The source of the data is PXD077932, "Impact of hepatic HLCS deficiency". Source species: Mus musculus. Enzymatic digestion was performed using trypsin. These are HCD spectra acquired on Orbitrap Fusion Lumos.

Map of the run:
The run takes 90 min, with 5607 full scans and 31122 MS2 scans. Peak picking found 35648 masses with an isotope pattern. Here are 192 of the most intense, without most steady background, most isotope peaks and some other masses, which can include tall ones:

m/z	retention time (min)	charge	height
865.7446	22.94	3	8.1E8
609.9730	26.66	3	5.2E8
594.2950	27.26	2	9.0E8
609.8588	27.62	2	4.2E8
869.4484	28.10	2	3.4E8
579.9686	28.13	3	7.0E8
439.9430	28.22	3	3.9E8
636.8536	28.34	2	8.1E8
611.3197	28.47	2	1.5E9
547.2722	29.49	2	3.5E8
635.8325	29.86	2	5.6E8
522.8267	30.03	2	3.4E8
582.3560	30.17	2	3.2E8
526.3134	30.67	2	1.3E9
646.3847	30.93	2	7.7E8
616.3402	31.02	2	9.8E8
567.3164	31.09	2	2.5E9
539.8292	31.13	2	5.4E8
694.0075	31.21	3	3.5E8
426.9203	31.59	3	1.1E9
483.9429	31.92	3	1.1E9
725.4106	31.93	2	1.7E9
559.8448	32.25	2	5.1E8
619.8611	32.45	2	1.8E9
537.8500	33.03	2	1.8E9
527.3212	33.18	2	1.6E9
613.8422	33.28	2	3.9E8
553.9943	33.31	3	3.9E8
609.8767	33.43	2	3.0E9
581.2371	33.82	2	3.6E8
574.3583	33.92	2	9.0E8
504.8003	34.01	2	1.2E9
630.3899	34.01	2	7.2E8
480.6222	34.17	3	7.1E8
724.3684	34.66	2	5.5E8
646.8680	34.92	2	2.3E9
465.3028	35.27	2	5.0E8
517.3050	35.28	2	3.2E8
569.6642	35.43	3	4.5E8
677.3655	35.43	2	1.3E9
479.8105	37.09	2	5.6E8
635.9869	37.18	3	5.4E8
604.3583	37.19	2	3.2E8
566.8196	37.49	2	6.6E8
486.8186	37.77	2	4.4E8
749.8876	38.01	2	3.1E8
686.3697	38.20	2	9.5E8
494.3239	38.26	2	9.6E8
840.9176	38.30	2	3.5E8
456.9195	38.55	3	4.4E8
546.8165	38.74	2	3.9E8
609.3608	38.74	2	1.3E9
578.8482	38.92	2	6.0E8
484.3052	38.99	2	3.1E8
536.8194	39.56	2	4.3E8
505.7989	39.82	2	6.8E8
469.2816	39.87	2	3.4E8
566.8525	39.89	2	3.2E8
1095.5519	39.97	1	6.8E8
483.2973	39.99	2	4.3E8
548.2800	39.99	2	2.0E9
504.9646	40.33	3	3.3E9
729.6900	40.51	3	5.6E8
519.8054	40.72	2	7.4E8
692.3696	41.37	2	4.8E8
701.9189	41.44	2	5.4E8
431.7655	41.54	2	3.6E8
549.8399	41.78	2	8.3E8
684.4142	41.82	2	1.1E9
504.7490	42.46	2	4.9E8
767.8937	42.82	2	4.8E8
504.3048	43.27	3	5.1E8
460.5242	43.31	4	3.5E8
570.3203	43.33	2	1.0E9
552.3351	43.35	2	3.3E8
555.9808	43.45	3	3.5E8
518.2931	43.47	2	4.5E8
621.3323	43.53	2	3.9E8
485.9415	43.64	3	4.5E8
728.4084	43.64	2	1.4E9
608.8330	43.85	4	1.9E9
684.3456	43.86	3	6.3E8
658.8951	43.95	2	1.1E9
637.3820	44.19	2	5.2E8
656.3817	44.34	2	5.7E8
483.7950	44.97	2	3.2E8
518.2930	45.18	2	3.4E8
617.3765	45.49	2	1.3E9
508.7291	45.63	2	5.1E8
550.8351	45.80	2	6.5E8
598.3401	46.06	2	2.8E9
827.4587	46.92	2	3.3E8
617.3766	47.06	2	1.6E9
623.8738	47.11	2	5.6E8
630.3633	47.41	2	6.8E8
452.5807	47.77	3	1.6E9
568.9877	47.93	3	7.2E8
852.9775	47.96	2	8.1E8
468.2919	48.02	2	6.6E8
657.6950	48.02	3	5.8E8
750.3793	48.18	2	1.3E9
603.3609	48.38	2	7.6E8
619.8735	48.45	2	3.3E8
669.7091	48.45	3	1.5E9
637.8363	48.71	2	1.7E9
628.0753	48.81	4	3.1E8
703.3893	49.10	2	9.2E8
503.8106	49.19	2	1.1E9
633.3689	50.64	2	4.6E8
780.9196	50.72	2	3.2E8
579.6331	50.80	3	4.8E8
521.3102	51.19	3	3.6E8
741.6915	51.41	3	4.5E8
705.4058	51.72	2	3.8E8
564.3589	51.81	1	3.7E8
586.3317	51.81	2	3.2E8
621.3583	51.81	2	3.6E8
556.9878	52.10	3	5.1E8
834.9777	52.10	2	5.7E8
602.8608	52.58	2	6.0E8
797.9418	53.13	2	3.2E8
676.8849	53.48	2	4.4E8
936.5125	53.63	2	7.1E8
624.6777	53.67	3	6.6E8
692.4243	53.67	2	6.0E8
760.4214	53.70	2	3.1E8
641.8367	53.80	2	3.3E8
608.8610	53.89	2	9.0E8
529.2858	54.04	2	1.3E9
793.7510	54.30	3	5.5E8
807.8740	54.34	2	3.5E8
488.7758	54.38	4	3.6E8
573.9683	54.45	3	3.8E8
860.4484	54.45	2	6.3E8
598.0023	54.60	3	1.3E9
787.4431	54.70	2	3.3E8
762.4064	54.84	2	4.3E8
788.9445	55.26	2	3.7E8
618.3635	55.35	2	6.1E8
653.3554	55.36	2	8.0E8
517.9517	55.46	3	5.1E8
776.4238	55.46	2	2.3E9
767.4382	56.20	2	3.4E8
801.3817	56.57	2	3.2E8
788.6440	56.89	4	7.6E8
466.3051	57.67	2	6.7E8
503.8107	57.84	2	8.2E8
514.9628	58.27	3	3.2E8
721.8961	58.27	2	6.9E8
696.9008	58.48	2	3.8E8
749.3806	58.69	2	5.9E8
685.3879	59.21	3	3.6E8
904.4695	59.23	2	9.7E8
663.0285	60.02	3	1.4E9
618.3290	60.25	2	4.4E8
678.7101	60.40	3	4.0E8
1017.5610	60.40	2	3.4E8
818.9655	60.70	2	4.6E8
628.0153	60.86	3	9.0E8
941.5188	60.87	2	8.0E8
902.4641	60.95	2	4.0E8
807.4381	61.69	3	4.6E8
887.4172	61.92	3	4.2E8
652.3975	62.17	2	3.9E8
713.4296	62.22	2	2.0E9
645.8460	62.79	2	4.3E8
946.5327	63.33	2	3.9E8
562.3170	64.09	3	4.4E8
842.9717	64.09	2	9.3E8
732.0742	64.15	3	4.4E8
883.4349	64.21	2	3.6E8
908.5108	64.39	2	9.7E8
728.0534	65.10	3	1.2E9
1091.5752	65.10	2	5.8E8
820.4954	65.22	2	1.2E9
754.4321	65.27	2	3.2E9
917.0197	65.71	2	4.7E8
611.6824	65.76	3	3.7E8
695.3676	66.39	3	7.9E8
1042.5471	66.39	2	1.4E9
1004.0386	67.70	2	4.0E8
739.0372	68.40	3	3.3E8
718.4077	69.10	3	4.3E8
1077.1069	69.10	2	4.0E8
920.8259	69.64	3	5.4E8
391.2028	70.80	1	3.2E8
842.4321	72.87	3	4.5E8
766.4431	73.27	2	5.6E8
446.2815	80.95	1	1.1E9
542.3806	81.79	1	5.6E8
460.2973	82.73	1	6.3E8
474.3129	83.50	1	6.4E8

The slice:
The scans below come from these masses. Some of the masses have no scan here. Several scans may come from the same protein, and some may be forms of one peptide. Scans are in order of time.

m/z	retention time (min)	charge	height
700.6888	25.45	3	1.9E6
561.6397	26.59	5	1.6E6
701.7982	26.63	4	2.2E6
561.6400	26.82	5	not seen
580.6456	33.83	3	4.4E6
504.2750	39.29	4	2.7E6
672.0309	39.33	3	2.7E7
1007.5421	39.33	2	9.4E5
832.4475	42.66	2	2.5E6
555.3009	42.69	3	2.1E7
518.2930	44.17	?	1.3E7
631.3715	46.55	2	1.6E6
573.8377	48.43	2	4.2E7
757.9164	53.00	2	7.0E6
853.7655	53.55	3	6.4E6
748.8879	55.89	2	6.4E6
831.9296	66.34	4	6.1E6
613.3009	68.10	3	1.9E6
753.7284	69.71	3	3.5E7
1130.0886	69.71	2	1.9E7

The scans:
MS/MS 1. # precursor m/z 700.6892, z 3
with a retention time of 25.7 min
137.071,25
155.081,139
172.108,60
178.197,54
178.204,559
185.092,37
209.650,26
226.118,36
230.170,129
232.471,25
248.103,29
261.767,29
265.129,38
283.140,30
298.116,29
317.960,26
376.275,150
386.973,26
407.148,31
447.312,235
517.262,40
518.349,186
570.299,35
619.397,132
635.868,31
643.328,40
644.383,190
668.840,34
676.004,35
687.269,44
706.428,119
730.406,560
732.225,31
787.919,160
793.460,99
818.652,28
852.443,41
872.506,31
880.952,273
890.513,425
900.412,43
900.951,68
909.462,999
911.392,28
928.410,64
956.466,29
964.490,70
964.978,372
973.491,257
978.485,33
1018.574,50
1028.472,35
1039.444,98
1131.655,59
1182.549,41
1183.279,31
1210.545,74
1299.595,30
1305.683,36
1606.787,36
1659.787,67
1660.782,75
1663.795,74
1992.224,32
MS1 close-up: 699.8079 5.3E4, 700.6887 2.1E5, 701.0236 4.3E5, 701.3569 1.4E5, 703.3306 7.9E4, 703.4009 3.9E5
Suggested sequence: GPQGGEDGDRLQPSSTAAK[+229.1629]
Conf.: very strong
Fragment matches: 376.275 [y1], 447.312 [y2], 518.349 [y3], 619.397 [y4], 706.428 [y5], 793.460 [y6], 890.513 [y7], 1018.574 [y8], 1131.655 [y9], 644.383 [y10^2], 730.406 [y12^2], 787.919 [y13^2], 852.443 [y14^2], 880.952 [y15^2], 909.462 [y16^2], 973.491 [y17^2], 155.081 [b2], 283.140 [b3], 1210.545 [b12], 872.506 [y7-H2O], 635.868 [y10-NH3^2], 900.951 [y16-NH3^2], 964.490 [y17-H2O^2], 964.978 [y17-NH3^2], 137.071 [b2-H2O], 265.129 [b3-H2O], 1182.549 [a12], 185.092 [int. PS], 226.118 [int. PQ], 230.170 [cleaved tag]

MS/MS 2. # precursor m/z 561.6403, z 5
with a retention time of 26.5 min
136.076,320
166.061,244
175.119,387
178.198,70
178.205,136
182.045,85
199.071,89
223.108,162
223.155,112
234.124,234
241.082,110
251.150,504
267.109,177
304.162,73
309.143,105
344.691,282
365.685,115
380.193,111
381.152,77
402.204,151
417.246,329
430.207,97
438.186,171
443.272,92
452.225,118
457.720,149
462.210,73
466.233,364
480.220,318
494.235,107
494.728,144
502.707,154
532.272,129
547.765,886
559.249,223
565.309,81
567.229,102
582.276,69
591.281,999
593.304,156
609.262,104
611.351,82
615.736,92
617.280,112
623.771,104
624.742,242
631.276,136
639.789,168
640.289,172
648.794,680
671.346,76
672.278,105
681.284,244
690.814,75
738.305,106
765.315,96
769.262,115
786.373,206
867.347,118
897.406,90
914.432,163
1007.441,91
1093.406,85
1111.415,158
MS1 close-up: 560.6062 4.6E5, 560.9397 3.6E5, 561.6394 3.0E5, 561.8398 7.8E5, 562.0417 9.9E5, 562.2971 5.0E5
Suggested sequence: IHENVHEEEEDM[+15.9949]DSYQDRDLER
Conf.: very strong
Fragment matches: 175.119 [y1], 304.162 [y2], 417.246 [y3], 532.272 [y4], 344.691 [y5^2], 402.204 [y6^2], 466.233 [y7^2], 547.765 [y8^2], 591.281 [y9^2], 648.794 [y10^2], 251.150 [b2], 380.193 [b3], 494.235 [b4], 593.304 [b5], 365.685 [b6^2], 430.207 [b7^2], 494.728 [b8^2], 559.249 [b9^2], 623.771 [b10^2], 681.284 [b11^2], 671.346 [y5-NH3], 786.373 [y6-NH3], 914.432 [y7-NH3], 457.720 [y7-NH3^2], 582.276 [y9-H2O^2], 639.789 [y10-H2O^2], 672.278 [b11-H2O^2], 223.155 [a2], 565.309 [a5], 267.109 [int. HE], 381.152 [int. HEN], 480.220 [int. HENV], 136.076 [immonium Y], 640.289 [y10-H2O^2+i]

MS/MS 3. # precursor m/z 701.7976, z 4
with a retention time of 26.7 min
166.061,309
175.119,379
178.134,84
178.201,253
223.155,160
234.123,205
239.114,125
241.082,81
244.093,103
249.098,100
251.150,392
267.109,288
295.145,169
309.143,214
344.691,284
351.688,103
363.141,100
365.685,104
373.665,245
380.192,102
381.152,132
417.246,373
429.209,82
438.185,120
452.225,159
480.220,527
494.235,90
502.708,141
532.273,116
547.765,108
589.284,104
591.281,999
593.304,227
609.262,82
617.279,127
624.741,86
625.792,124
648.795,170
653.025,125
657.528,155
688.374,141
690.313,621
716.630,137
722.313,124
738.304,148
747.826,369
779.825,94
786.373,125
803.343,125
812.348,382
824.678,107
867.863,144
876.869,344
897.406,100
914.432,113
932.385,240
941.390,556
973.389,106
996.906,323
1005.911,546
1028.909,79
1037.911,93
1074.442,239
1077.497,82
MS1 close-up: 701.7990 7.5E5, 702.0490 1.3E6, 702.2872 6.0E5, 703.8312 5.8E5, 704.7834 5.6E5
The same neutral mass as scan 2, in a different charge state and at about the same time. Recurring here: that scan's b6^2, y1, y3, y4, y5^2, y8^2, y9^2 and y10^2.
Suggested sequence: IHENVHEEEEDM[+15.9949]DSYQDRDLER
Conf.: very strong
Fragment matches: 175.119 [y1], 417.246 [y3], 532.273 [y4], 688.374 [y5], 344.691 [y5^2], 547.765 [y8^2], 591.281 [y9^2], 648.795 [y10^2], 722.313 [y11^2], 779.825 [y12^2], 973.389 [y15^2], 1037.911 [y16^2], 251.150 [b2], 380.192 [b3], 494.235 [b4], 593.304 [b5], 365.685 [b6^2], 786.373 [y6-NH3], 914.432 [y7-NH3], 1077.497 [y8-NH3], 690.313 [y11-CH4SO^2], 747.826 [y12-CH4SO^2], 941.390 [y15-CH4SO^2], 1005.911 [y16-CH4SO^2], 1028.909 [y16-H2O^2], 223.155 [a2], 363.141 [int. HEN-H2O], 381.152 [int. HEN], 480.220 [int. HENV]

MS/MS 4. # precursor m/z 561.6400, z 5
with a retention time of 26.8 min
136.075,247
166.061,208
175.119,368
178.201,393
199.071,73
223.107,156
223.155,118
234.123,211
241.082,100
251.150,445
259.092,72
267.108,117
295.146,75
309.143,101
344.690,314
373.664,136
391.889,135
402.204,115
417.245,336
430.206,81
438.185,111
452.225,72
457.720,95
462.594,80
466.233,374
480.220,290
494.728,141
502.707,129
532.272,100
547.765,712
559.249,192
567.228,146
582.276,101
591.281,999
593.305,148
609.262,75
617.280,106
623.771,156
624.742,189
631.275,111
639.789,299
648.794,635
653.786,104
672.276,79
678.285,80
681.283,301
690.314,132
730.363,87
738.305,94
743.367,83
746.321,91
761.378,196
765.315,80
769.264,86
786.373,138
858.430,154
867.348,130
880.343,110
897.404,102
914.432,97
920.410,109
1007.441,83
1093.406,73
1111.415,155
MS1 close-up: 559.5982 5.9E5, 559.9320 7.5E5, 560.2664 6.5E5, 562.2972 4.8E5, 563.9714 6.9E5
The same precursor as scan 2 and at about the same time. The peaks in common include that scan's y3, y4, y5^2, y6^2, y7^2, y8^2, y9^2 and y10^2.
Suggested sequence: IHENVHEEEEDM[+15.9949]DSYQDRDLER
Conf.: very strong
Fragment matches: 175.119 [y1], 417.245 [y3], 532.272 [y4], 344.690 [y5^2], 402.204 [y6^2], 466.233 [y7^2], 547.765 [y8^2], 591.281 [y9^2], 648.794 [y10^2], 251.150 [b2], 593.305 [b5], 730.363 [b6], 430.206 [b7^2], 494.728 [b8^2], 559.249 [b9^2], 623.771 [b10^2], 681.283 [b11^2], 786.373 [y6-NH3], 914.432 [y7-NH3], 457.720 [y7-NH3^2], 582.276 [y9-H2O^2], 639.789 [y10-H2O^2], 672.276 [b11-H2O^2], 223.155 [a2], 241.082 [int. EE-H2O], 259.092 [int. EE], 267.108 [int. HE], 480.220 [int. HENV], 136.075 [immonium Y]

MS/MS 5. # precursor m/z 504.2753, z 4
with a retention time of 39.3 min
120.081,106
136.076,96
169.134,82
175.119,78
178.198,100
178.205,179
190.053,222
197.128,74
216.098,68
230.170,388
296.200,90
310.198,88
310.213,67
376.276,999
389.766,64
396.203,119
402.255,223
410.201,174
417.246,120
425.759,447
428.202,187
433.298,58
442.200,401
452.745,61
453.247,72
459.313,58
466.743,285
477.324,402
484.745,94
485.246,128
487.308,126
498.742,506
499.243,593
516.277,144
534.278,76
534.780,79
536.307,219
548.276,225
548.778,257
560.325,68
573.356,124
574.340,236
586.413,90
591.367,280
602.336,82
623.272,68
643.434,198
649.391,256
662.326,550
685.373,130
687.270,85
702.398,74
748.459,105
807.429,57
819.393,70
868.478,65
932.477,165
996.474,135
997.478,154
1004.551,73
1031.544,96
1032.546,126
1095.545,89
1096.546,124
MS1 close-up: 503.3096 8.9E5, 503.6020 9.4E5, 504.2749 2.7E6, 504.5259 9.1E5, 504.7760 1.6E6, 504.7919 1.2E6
Suggested sequence: [+42.0106]-M[+15.9949]M[+15.9949]GHRPVLVLSQNTK[+229.1629]
Conf.: very strong
Fragment matches: 376.276 [y1], 477.324 [y2], 591.367 [y3], 190.053 [b1], 687.270 [b5], 442.200 [b7^2], 996.474 [b8], 498.742 [b8^2], 1095.545 [b9], 548.276 [b9^2], 459.313 [y2-H2O], 573.356 [y3-H2O], 574.340 [y3-NH3], 702.398 [y4-NH3], 623.272 [b5-CH4SO], 819.393 [b7-CH4SO], 932.477 [b8-CH4SO], 1031.544 [b9-CH4SO], 310.213 [int. PVL], 230.170 [cleaved tag], 499.243 [b8^2+i], 548.778 [b9^2+i], 997.478 [b8+i]

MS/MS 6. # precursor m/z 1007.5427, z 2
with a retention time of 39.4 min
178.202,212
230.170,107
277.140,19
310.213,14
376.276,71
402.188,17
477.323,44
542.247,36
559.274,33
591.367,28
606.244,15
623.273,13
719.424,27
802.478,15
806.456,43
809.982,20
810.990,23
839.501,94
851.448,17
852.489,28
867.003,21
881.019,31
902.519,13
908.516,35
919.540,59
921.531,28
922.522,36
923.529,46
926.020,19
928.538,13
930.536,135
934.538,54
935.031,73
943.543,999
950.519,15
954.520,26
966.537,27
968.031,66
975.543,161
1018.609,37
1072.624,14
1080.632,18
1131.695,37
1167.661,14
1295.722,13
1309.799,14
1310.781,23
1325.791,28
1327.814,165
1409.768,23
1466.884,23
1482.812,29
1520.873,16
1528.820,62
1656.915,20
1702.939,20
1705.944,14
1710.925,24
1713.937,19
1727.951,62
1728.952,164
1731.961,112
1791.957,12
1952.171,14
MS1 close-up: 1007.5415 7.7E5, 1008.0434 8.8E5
The same neutral mass as scan 5, in a different charge state and at about the same time. Recurring here: scan 5's y1, y2 and y3.
Suggested sequence: [+42.0106]-M[+15.9949]M[+15.9949]GHRPVLVLSQNTK[+229.1629]
Conf.: very strong
Fragment matches: 376.276 [y1], 477.323 [y2], 591.367 [y3], 719.424 [y4], 806.456 [y5], 919.540 [y6], 1018.609 [y7], 1131.695 [y8], 1327.814 [y10], 810.990 [y12^2], 839.501 [y13^2], 902.519 [y6-NH3], 1309.799 [y10-H2O], 1310.781 [y10-NH3], 1466.884 [y11-NH3], 802.478 [y12-NH3^2], 623.273 [b5-CH4SO], 975.543 [parent-CH4SO^2], 230.170 [cleaved tag]

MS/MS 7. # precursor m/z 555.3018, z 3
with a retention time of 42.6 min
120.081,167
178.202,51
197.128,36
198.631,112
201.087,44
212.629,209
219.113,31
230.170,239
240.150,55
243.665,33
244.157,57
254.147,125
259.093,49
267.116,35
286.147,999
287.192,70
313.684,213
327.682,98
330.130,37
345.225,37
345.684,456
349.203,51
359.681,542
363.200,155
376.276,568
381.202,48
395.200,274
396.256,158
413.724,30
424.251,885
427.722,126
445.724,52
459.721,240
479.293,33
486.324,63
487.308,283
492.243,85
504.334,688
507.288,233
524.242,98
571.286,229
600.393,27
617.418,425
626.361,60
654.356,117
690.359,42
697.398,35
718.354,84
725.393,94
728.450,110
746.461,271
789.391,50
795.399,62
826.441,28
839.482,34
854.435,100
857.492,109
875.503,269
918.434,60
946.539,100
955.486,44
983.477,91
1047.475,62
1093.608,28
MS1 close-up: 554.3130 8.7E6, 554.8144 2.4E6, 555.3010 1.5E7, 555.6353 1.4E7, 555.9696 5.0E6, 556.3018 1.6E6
Suggested sequence: [+229.1629]-GHM[+15.9949]FAEELQK[+229.1629]
Conf.: very strong
Fragment matches: 376.276 [y1], 504.334 [y2], 617.418 [y3], 746.461 [y4], 875.503 [y5], 946.539 [y6], 1093.608 [y7], 287.192 [b1], 424.251 [b2], 212.629 [b2^2], 571.286 [b3], 286.147 [b3^2], 718.354 [b4], 359.681 [b4^2], 789.391 [b5], 395.200 [b5^2], 918.434 [b6], 459.721 [b6^2], 1047.475 [b7], 524.242 [b7^2], 486.324 [y2-H2O], 487.308 [y2-NH3], 244.157 [y2-NH3^2], 600.393 [y3-NH3], 728.450 [y4-H2O], 857.492 [y5-H2O], 507.288 [b3-CH4SO], 654.356 [b4-CH4SO], 725.393 [b5-CH4SO], 854.435 [b6-CH4SO], 983.477 [b7-CH4SO], 396.256 [a2], 690.359 [a4], 201.087 [int. AE], 219.113 [int. FA], 259.093 [int. EE], 330.130 [int. AEE], 120.081 [immonium F], 230.170 [cleaved tag]

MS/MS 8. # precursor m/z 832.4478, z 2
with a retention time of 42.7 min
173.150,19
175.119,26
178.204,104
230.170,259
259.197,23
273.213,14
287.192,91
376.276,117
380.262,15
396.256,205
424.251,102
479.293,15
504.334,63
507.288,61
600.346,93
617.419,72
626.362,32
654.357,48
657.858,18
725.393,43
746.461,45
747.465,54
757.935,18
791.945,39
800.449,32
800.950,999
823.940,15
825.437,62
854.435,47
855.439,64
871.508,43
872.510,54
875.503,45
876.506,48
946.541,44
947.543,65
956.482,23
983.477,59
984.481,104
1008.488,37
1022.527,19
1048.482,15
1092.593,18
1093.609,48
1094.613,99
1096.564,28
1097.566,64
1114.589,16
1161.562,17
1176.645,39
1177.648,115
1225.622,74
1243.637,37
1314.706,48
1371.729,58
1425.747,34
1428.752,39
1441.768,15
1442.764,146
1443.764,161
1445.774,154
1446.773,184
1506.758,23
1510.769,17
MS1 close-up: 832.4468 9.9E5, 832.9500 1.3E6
Same neutral mass as scan 7, at another charge and at about the same time. Recurring here: scan 7's b2, y1, y2, y3, y4, y5, y6 and y7.
Suggested sequence: [+229.1629]-GHM[+15.9949]FAEELQK[+229.1629]
Conf.: very strong
Fragment matches: 376.276 [y1], 504.334 [y2], 617.419 [y3], 746.461 [y4], 875.503 [y5], 946.541 [y6], 1093.609 [y7], 287.192 [b1], 424.251 [b2], 1176.645 [y8-CH4SO], 507.288 [b3-CH4SO], 654.357 [b4-CH4SO], 725.393 [b5-CH4SO], 854.435 [b6-CH4SO], 983.477 [b7-CH4SO], 1096.564 [b8-CH4SO], 259.197 [a1], 396.256 [a2], 800.449 [parent-CH4SO^2], 823.940 [parent-NH3^2], 230.170 [cleaved tag], 876.506 [y5+i]

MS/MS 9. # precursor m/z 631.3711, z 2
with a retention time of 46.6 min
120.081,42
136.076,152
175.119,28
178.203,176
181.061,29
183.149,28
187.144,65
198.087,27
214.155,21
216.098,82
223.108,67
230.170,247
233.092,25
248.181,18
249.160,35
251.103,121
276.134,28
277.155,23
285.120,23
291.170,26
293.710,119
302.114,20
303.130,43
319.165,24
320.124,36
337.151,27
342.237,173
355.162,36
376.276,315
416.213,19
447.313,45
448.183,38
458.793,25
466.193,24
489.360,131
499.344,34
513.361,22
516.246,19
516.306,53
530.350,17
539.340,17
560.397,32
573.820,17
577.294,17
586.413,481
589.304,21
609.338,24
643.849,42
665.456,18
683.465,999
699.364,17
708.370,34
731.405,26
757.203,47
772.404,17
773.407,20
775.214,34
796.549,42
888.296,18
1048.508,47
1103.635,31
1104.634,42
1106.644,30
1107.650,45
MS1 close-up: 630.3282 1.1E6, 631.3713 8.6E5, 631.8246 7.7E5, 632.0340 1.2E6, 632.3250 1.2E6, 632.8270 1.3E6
Suggested sequence: YSSQLPPLK[+229.1629]
Conf.: very strong
Fragment matches: 376.276 [y1], 489.360 [y2], 586.413 [y3], 683.465 [y4], 342.237 [y4^2], 796.549 [y5], 251.103 [b2], 466.193 [b4], 665.456 [y4-H2O], 233.092 [b2-H2O], 320.124 [b3-H2O], 448.183 [b4-H2O], 223.108 [a2], 198.087 [int. SQ-H2O], 216.098 [int. SQ], 285.120 [int. SSQ-H2O], 303.130 [int. SSQ], 416.213 [int. SSQL], 136.076 [immonium Y], 230.170 [cleaved tag]

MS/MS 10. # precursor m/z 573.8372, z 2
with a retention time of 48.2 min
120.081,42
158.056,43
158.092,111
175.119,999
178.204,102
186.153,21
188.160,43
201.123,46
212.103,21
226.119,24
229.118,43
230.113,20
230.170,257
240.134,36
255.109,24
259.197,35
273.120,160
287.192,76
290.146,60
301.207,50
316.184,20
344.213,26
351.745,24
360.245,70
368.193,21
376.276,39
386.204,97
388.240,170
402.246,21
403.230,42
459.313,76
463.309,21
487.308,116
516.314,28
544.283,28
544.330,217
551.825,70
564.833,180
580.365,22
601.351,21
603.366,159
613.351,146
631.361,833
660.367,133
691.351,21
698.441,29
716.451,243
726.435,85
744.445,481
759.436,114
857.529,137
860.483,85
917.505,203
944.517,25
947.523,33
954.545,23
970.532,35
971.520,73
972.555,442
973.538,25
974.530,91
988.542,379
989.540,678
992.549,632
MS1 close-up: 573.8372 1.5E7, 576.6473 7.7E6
Suggested sequence: [+229.1629]-GTVGSILDR
Conf.: very strong
Fragment matches: 175.119 [y1], 290.146 [y2], 403.230 [y3], 516.314 [y4], 660.367 [y6], 759.436 [y7], 860.483 [y8], 287.192 [b1], 388.240 [b2], 487.308 [b3], 544.330 [b4], 631.361 [b5], 744.445 [b6], 857.529 [b7], 972.555 [b8], 158.092 [y1-NH3], 273.120 [y2-NH3], 386.204 [y3-NH3], 613.351 [b5-H2O], 726.435 [b6-H2O], 954.545 [b8-H2O], 259.197 [a1], 360.245 [a2], 459.313 [a3], 603.366 [a5], 716.451 [a6], 564.833 [parent-H2O^2], 201.123 [int. TV], 229.118 [int. LD], 230.170 [cleaved tag]

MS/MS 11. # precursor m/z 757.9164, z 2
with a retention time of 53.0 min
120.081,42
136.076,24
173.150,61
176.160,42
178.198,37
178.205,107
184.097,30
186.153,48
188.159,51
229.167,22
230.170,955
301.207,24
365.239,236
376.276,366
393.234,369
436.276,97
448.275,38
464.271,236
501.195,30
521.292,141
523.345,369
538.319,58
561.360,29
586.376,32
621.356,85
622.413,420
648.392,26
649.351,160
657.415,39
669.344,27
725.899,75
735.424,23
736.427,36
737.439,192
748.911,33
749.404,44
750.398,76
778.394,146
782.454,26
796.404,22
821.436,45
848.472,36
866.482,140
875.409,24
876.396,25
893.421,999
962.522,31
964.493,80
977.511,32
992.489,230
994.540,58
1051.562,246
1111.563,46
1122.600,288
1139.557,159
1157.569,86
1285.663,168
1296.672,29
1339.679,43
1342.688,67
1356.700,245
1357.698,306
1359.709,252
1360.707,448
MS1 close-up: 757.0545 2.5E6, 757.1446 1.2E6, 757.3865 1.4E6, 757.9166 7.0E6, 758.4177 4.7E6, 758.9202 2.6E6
Suggested sequence: [+229.1629]-YAGQEDVFK[+229.1629]
Conf.: very strong
Fragment matches: 376.276 [y1], 523.345 [y2], 622.413 [y3], 737.439 [y4], 866.482 [y5], 994.540 [y6], 1051.562 [y7], 1122.600 [y8], 393.234 [b1], 464.271 [b2], 521.292 [b3], 649.351 [b4], 778.394 [b5], 893.421 [b6], 992.489 [b7], 1139.557 [b8], 848.472 [y5-H2O], 977.511 [y6-NH3], 875.409 [b6-H2O], 876.396 [b6-NH3], 365.239 [a1], 436.276 [a2], 621.356 [a4], 750.398 [a5], 964.493 [a7], 1111.563 [a8], 748.911 [parent-H2O^2], 749.404 [parent-NH3^2], 120.081 [immonium F], 136.076 [immonium Y], 230.170 [cleaved tag]

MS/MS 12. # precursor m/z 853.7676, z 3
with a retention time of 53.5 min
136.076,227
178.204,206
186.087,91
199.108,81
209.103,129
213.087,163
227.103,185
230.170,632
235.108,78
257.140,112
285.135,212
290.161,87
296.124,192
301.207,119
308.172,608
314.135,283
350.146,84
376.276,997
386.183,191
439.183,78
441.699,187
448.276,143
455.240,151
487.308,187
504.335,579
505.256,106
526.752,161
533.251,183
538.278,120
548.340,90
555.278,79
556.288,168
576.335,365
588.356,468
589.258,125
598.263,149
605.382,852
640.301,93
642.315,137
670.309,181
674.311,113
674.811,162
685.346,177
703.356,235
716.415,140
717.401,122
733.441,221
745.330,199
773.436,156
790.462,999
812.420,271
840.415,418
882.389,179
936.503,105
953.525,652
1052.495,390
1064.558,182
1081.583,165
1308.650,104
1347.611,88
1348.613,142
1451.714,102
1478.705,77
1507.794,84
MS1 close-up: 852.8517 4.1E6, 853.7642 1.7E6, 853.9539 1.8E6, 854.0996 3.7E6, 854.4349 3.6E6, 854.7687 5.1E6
Suggested sequence: VAHFTFHPDPESLQYGQTQK[+229.1629]
Conf.: very strong
Fragment matches: 376.276 [y1], 504.335 [y2], 605.382 [y3], 733.441 [y4], 790.462 [y5], 953.525 [y6], 1081.583 [y7], 1507.794 [y11], 308.172 [b3], 455.240 [b4], 556.288 [b5], 703.356 [b6], 840.415 [b7], 1052.495 [b9], 526.752 [b9^2], 1478.705 [b13], 487.308 [y2-NH3], 588.356 [y3-NH3], 716.415 [y4-NH3], 773.436 [y5-NH3], 936.503 [y6-NH3], 1064.558 [y7-NH3], 290.161 [b3-H2O], 538.278 [b5-H2O], 685.346 [b6-H2O], 1347.611 [b12-H2O], 674.311 [b12-H2O^2], 812.420 [a7], 186.087 [int. GQ], 199.108 [int. PE-CO], 209.103 [int. AH], 213.087 [int. PD], 227.103 [int. PE], 257.140 [int. HF-CO], 285.135 [int. HF], 296.124 [int. PES-H2O], 314.135 [int. PES], 350.146 [int. HPD], 386.183 [int. HFT], 439.183 [int. PDPE], 533.251 [int. HFTF], 555.278 [int. PESLQ], 136.076 [immonium Y], 230.170 [cleaved tag], 674.811 [b12-H2O^2+i], 1348.613 [b12-H2O+i]

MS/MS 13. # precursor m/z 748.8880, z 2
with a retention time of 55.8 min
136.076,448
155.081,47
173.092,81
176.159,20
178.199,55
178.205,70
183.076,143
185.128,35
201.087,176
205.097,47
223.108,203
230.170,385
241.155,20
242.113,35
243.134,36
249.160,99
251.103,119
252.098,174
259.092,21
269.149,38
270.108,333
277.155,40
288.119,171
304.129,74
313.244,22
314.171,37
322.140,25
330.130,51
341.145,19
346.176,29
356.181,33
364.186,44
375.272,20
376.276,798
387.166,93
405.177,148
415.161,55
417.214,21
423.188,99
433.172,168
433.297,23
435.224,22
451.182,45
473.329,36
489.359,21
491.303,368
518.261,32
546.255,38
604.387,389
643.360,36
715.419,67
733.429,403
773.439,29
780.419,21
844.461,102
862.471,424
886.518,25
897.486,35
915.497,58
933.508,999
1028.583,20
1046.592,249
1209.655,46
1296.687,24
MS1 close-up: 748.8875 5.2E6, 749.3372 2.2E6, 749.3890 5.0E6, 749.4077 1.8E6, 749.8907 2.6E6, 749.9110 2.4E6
Suggested sequence: EASYIAEELDK[+229.1629]
Conf.: very strong
Fragment matches: 376.276 [y1], 491.303 [y2], 604.387 [y3], 733.429 [y4], 862.471 [y5], 933.508 [y6], 1046.592 [y7], 1209.655 [y8], 1296.687 [y9], 201.087 [b2], 288.119 [b3], 451.182 [b4], 715.419 [y4-H2O], 844.461 [y5-H2O], 915.497 [y6-H2O], 1028.583 [y7-H2O], 183.076 [b2-H2O], 270.108 [b3-H2O], 433.172 [b4-H2O], 546.255 [b5-H2O], 173.092 [a2], 423.188 [a4], 185.128 [int. IA], 223.108 [int. SY-CO], 243.134 [int. EL], 249.160 [int. YI-CO], 251.103 [int. SY], 259.092 [int. EE], 277.155 [int. YI], 304.129 [int. ASY-H2O], 314.171 [int. IAE], 322.140 [int. ASY], 330.130 [int. AEE], 346.176 [int. SYI-H2O], 364.186 [int. SYI], 435.224 [int. ASYI], 136.076 [immonium Y], 230.170 [cleaved tag]

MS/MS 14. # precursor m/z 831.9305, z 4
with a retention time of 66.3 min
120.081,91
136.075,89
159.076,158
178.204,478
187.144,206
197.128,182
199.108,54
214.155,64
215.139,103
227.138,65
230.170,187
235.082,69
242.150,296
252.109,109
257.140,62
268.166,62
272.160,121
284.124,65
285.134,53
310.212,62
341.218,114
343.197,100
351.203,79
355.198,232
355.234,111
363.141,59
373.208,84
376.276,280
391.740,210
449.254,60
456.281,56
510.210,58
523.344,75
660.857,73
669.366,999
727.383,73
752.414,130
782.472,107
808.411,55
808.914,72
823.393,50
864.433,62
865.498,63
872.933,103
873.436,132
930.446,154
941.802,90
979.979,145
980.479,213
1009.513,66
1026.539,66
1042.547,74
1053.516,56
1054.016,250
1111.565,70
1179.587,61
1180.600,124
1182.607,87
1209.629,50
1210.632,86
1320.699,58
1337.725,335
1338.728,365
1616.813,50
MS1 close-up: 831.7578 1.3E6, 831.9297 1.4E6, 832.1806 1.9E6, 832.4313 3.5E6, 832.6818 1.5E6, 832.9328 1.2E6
Suggested sequence: SALTIQLIQNHFVDEYDPTIEDSYRK[+229.1629]
Conf.: very strong
Fragment matches: 376.276 [y1], 782.472 [y4], 391.740 [y4^2], 449.254 [y5^2], 1026.539 [y6], 1337.725 [y9], 669.366 [y9^2], 808.411 [y11^2], 872.933 [y12^2], 930.446 [y13^2], 979.979 [y14^2], 1053.516 [y15^2], 159.076 [b2], 272.160 [b3], 373.208 [b4], 1009.513 [y6-NH3], 1320.699 [y9-NH3], 660.857 [y9-NH3^2], 355.198 [b4-H2O], 187.144 [int. LT-CO], 197.128 [int. LT-H2O], 199.108 [int. PT], 214.155 [int. IQ-CO], 215.139 [int. LT], 242.150 [int. IQ], 252.109 [int. NH], 257.140 [int. HF-CO], 285.134 [int. HF], 343.197 [int. TIQ], 355.234 [int. IQL], 456.281 [int. LTIQ], 120.081 [immonium F], 136.075 [immonium Y], 230.170 [cleaved tag], 808.914 [y11^2+i], 873.436 [y12^2+i], 980.479 [y14^2+i], 1338.728 [y9+i]

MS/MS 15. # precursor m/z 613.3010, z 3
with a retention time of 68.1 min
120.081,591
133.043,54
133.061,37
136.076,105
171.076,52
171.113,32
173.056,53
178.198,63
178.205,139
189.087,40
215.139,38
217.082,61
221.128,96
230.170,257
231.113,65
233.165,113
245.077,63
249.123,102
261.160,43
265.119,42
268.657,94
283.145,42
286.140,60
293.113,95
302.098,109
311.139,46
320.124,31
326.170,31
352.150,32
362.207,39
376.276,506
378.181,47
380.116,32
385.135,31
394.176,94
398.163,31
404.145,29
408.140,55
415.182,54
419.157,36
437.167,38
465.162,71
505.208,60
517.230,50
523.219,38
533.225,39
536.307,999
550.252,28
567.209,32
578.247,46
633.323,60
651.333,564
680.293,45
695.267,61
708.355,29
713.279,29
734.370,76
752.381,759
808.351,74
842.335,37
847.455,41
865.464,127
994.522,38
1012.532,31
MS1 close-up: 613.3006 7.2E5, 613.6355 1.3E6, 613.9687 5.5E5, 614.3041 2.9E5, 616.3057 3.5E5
Suggested sequence: IGDEYFTFITDC[+57.0215]K[+229.1629]
Conf.: very strong
Fragment matches: 376.276 [y1], 536.307 [y2], 268.657 [y2^2], 651.333 [y3], 326.170 [y3^2], 752.381 [y4], 865.464 [y5], 1012.532 [y6], 171.113 [b2], 286.140 [b3], 415.182 [b4], 578.247 [b5], 633.323 [y3-H2O], 734.370 [y4-H2O], 847.455 [y5-H2O], 994.522 [y6-H2O], 808.351 [b7-H2O], 550.252 [a5], 173.056 [int. GD], 189.087 [int. TD-CO], 215.139 [int. IT], 217.082 [int. TD], 221.128 [int. FT-CO], 231.113 [int. FT-H2O], 233.165 [int. FI-CO], 245.077 [int. DE], 249.123 [int. FT], 261.160 [int. FI], 265.119 [int. EY-CO], 283.145 [int. YF-CO], 293.113 [int. EY], 302.098 [int. GDE], 311.139 [int. YF], 362.207 [int. TFI], 408.140 [int. DEY], 465.162 [int. GDEY], 120.081 [immonium F], 133.043 [immonium C(cam)], 136.076 [immonium Y], 230.170 [cleaved tag]

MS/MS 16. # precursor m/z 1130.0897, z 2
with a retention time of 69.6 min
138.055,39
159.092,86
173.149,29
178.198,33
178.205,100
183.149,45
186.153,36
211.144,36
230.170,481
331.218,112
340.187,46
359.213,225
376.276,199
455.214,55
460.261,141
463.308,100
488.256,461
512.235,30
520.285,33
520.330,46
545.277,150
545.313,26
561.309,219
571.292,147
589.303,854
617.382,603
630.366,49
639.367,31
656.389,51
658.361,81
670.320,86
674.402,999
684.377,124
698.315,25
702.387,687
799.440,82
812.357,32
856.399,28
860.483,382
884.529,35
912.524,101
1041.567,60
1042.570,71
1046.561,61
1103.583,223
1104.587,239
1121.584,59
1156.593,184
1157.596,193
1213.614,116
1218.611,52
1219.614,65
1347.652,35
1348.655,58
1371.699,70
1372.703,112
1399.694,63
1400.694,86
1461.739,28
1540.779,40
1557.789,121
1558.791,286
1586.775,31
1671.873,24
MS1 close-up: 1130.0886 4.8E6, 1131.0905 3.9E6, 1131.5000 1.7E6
Suggested sequence: [+229.1629]-EETLPLEDGWWGPGSK[+229.1629]
Conf.: very strong
Fragment matches: 376.276 [y1], 463.308 [y2], 520.330 [y3], 617.382 [y4], 674.402 [y5], 860.483 [y6], 1046.561 [y7], 1103.583 [y8], 1218.611 [y9], 1347.652 [y10], 1557.789 [y12], 359.213 [b1], 488.256 [b2], 589.303 [b3], 702.387 [b4], 799.440 [b5], 912.524 [b6], 1041.567 [b7], 1156.593 [b8], 1213.614 [b9], 1399.694 [b10], 656.389 [y5-H2O], 571.292 [b3-H2O], 684.377 [b4-H2O], 331.218 [a1], 460.261 [a2], 561.309 [a3], 884.529 [a6], 1371.699 [a10], 1121.584 [parent-NH3^2], 183.149 [int. LP-CO], 211.144 [int. LP], 340.187 [int. PLE], 455.214 [int. PLED], 512.235 [int. PLEDG], 698.315 [int. PLEDGW], 159.092 [immonium W], 230.170 [cleaved tag], 1042.570 [b7+i], 1104.587 [y8+i], 1157.596 [b8+i], 1219.614 [y9+i], 1372.703 [a10+i], 1400.694 [b10+i]

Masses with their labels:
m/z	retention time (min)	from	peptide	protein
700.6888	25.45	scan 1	GPQGGEDGDRLQPSSTAAK[+229.1629]	Mmab
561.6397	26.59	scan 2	IHENVHEEEEDM[+15.9949]DSYQDRDLER	Kif13b
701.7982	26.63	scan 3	IHENVHEEEEDM[+15.9949]DSYQDRDLER	Kif13b
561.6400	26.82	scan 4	IHENVHEEEEDM[+15.9949]DSYQDRDLER	Kif13b
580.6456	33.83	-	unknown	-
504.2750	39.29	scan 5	[+42.0106]-M[+15.9949]M[+15.9949]GHRPVLVLSQNTK[+229.1629]	Cct3
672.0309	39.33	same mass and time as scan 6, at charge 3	[+42.0106]-M[+15.9949]M[+15.9949]GHRPVLVLSQNTK[+229.1629]	Cct3
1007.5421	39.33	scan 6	[+42.0106]-M[+15.9949]M[+15.9949]GHRPVLVLSQNTK[+229.1629]	Cct3
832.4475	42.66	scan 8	[+229.1629]-GHM[+15.9949]FAEELQK[+229.1629]	Mmab
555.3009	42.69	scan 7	[+229.1629]-GHM[+15.9949]FAEELQK[+229.1629]	Mmab
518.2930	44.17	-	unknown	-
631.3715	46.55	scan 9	YSSQLPPLK[+229.1629]	Mmab
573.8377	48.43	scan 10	[+229.1629]-GTVGSILDR	Abce1
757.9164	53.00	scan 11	[+229.1629]-YAGQEDVFK[+229.1629]	Kif13b
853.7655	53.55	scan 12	VAHFTFHPDPESLQYGQTQK[+229.1629]	Bckdhb
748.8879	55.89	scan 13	EASYIAEELDK[+229.1629]	Kif13b
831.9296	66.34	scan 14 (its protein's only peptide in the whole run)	SALTIQLIQNHFVDEYDPTIEDSYRK[+229.1629]	Kras (or a close relative) (rests on one peptide)
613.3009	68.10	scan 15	IGDEYFTFITDC[+57.0215]K[+229.1629]	Cct3
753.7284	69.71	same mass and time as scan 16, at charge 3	[+229.1629]-EETLPLEDGWWGPGSK[+229.1629]	Ephx1
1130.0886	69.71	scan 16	[+229.1629]-EETLPLEDGWWGPGSK[+229.1629]	Ephx1

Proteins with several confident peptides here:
- Scans 1, 7, 8 and 9: 3 peptides of Corrinoid adenosyltransferase MMAB (Mmab, Q9D273). These scans cover residues 30-48, 101-110 and 154-162 of its 237 residues.
- Scans 2, 3, 4, 11 and 13: 3 peptides of Kinesin family member 13B (Kif13b, A0A286YCV9). These scans cover residues 73-81, 699-709 and 1069-1090 of its 1847 residues.
- Scans 5, 6 and 15: 2 peptides of T-complex protein 1 subunit gamma (Cct3, P80318). These scans cover residues 1-15 and 355-367 of its 545 residues.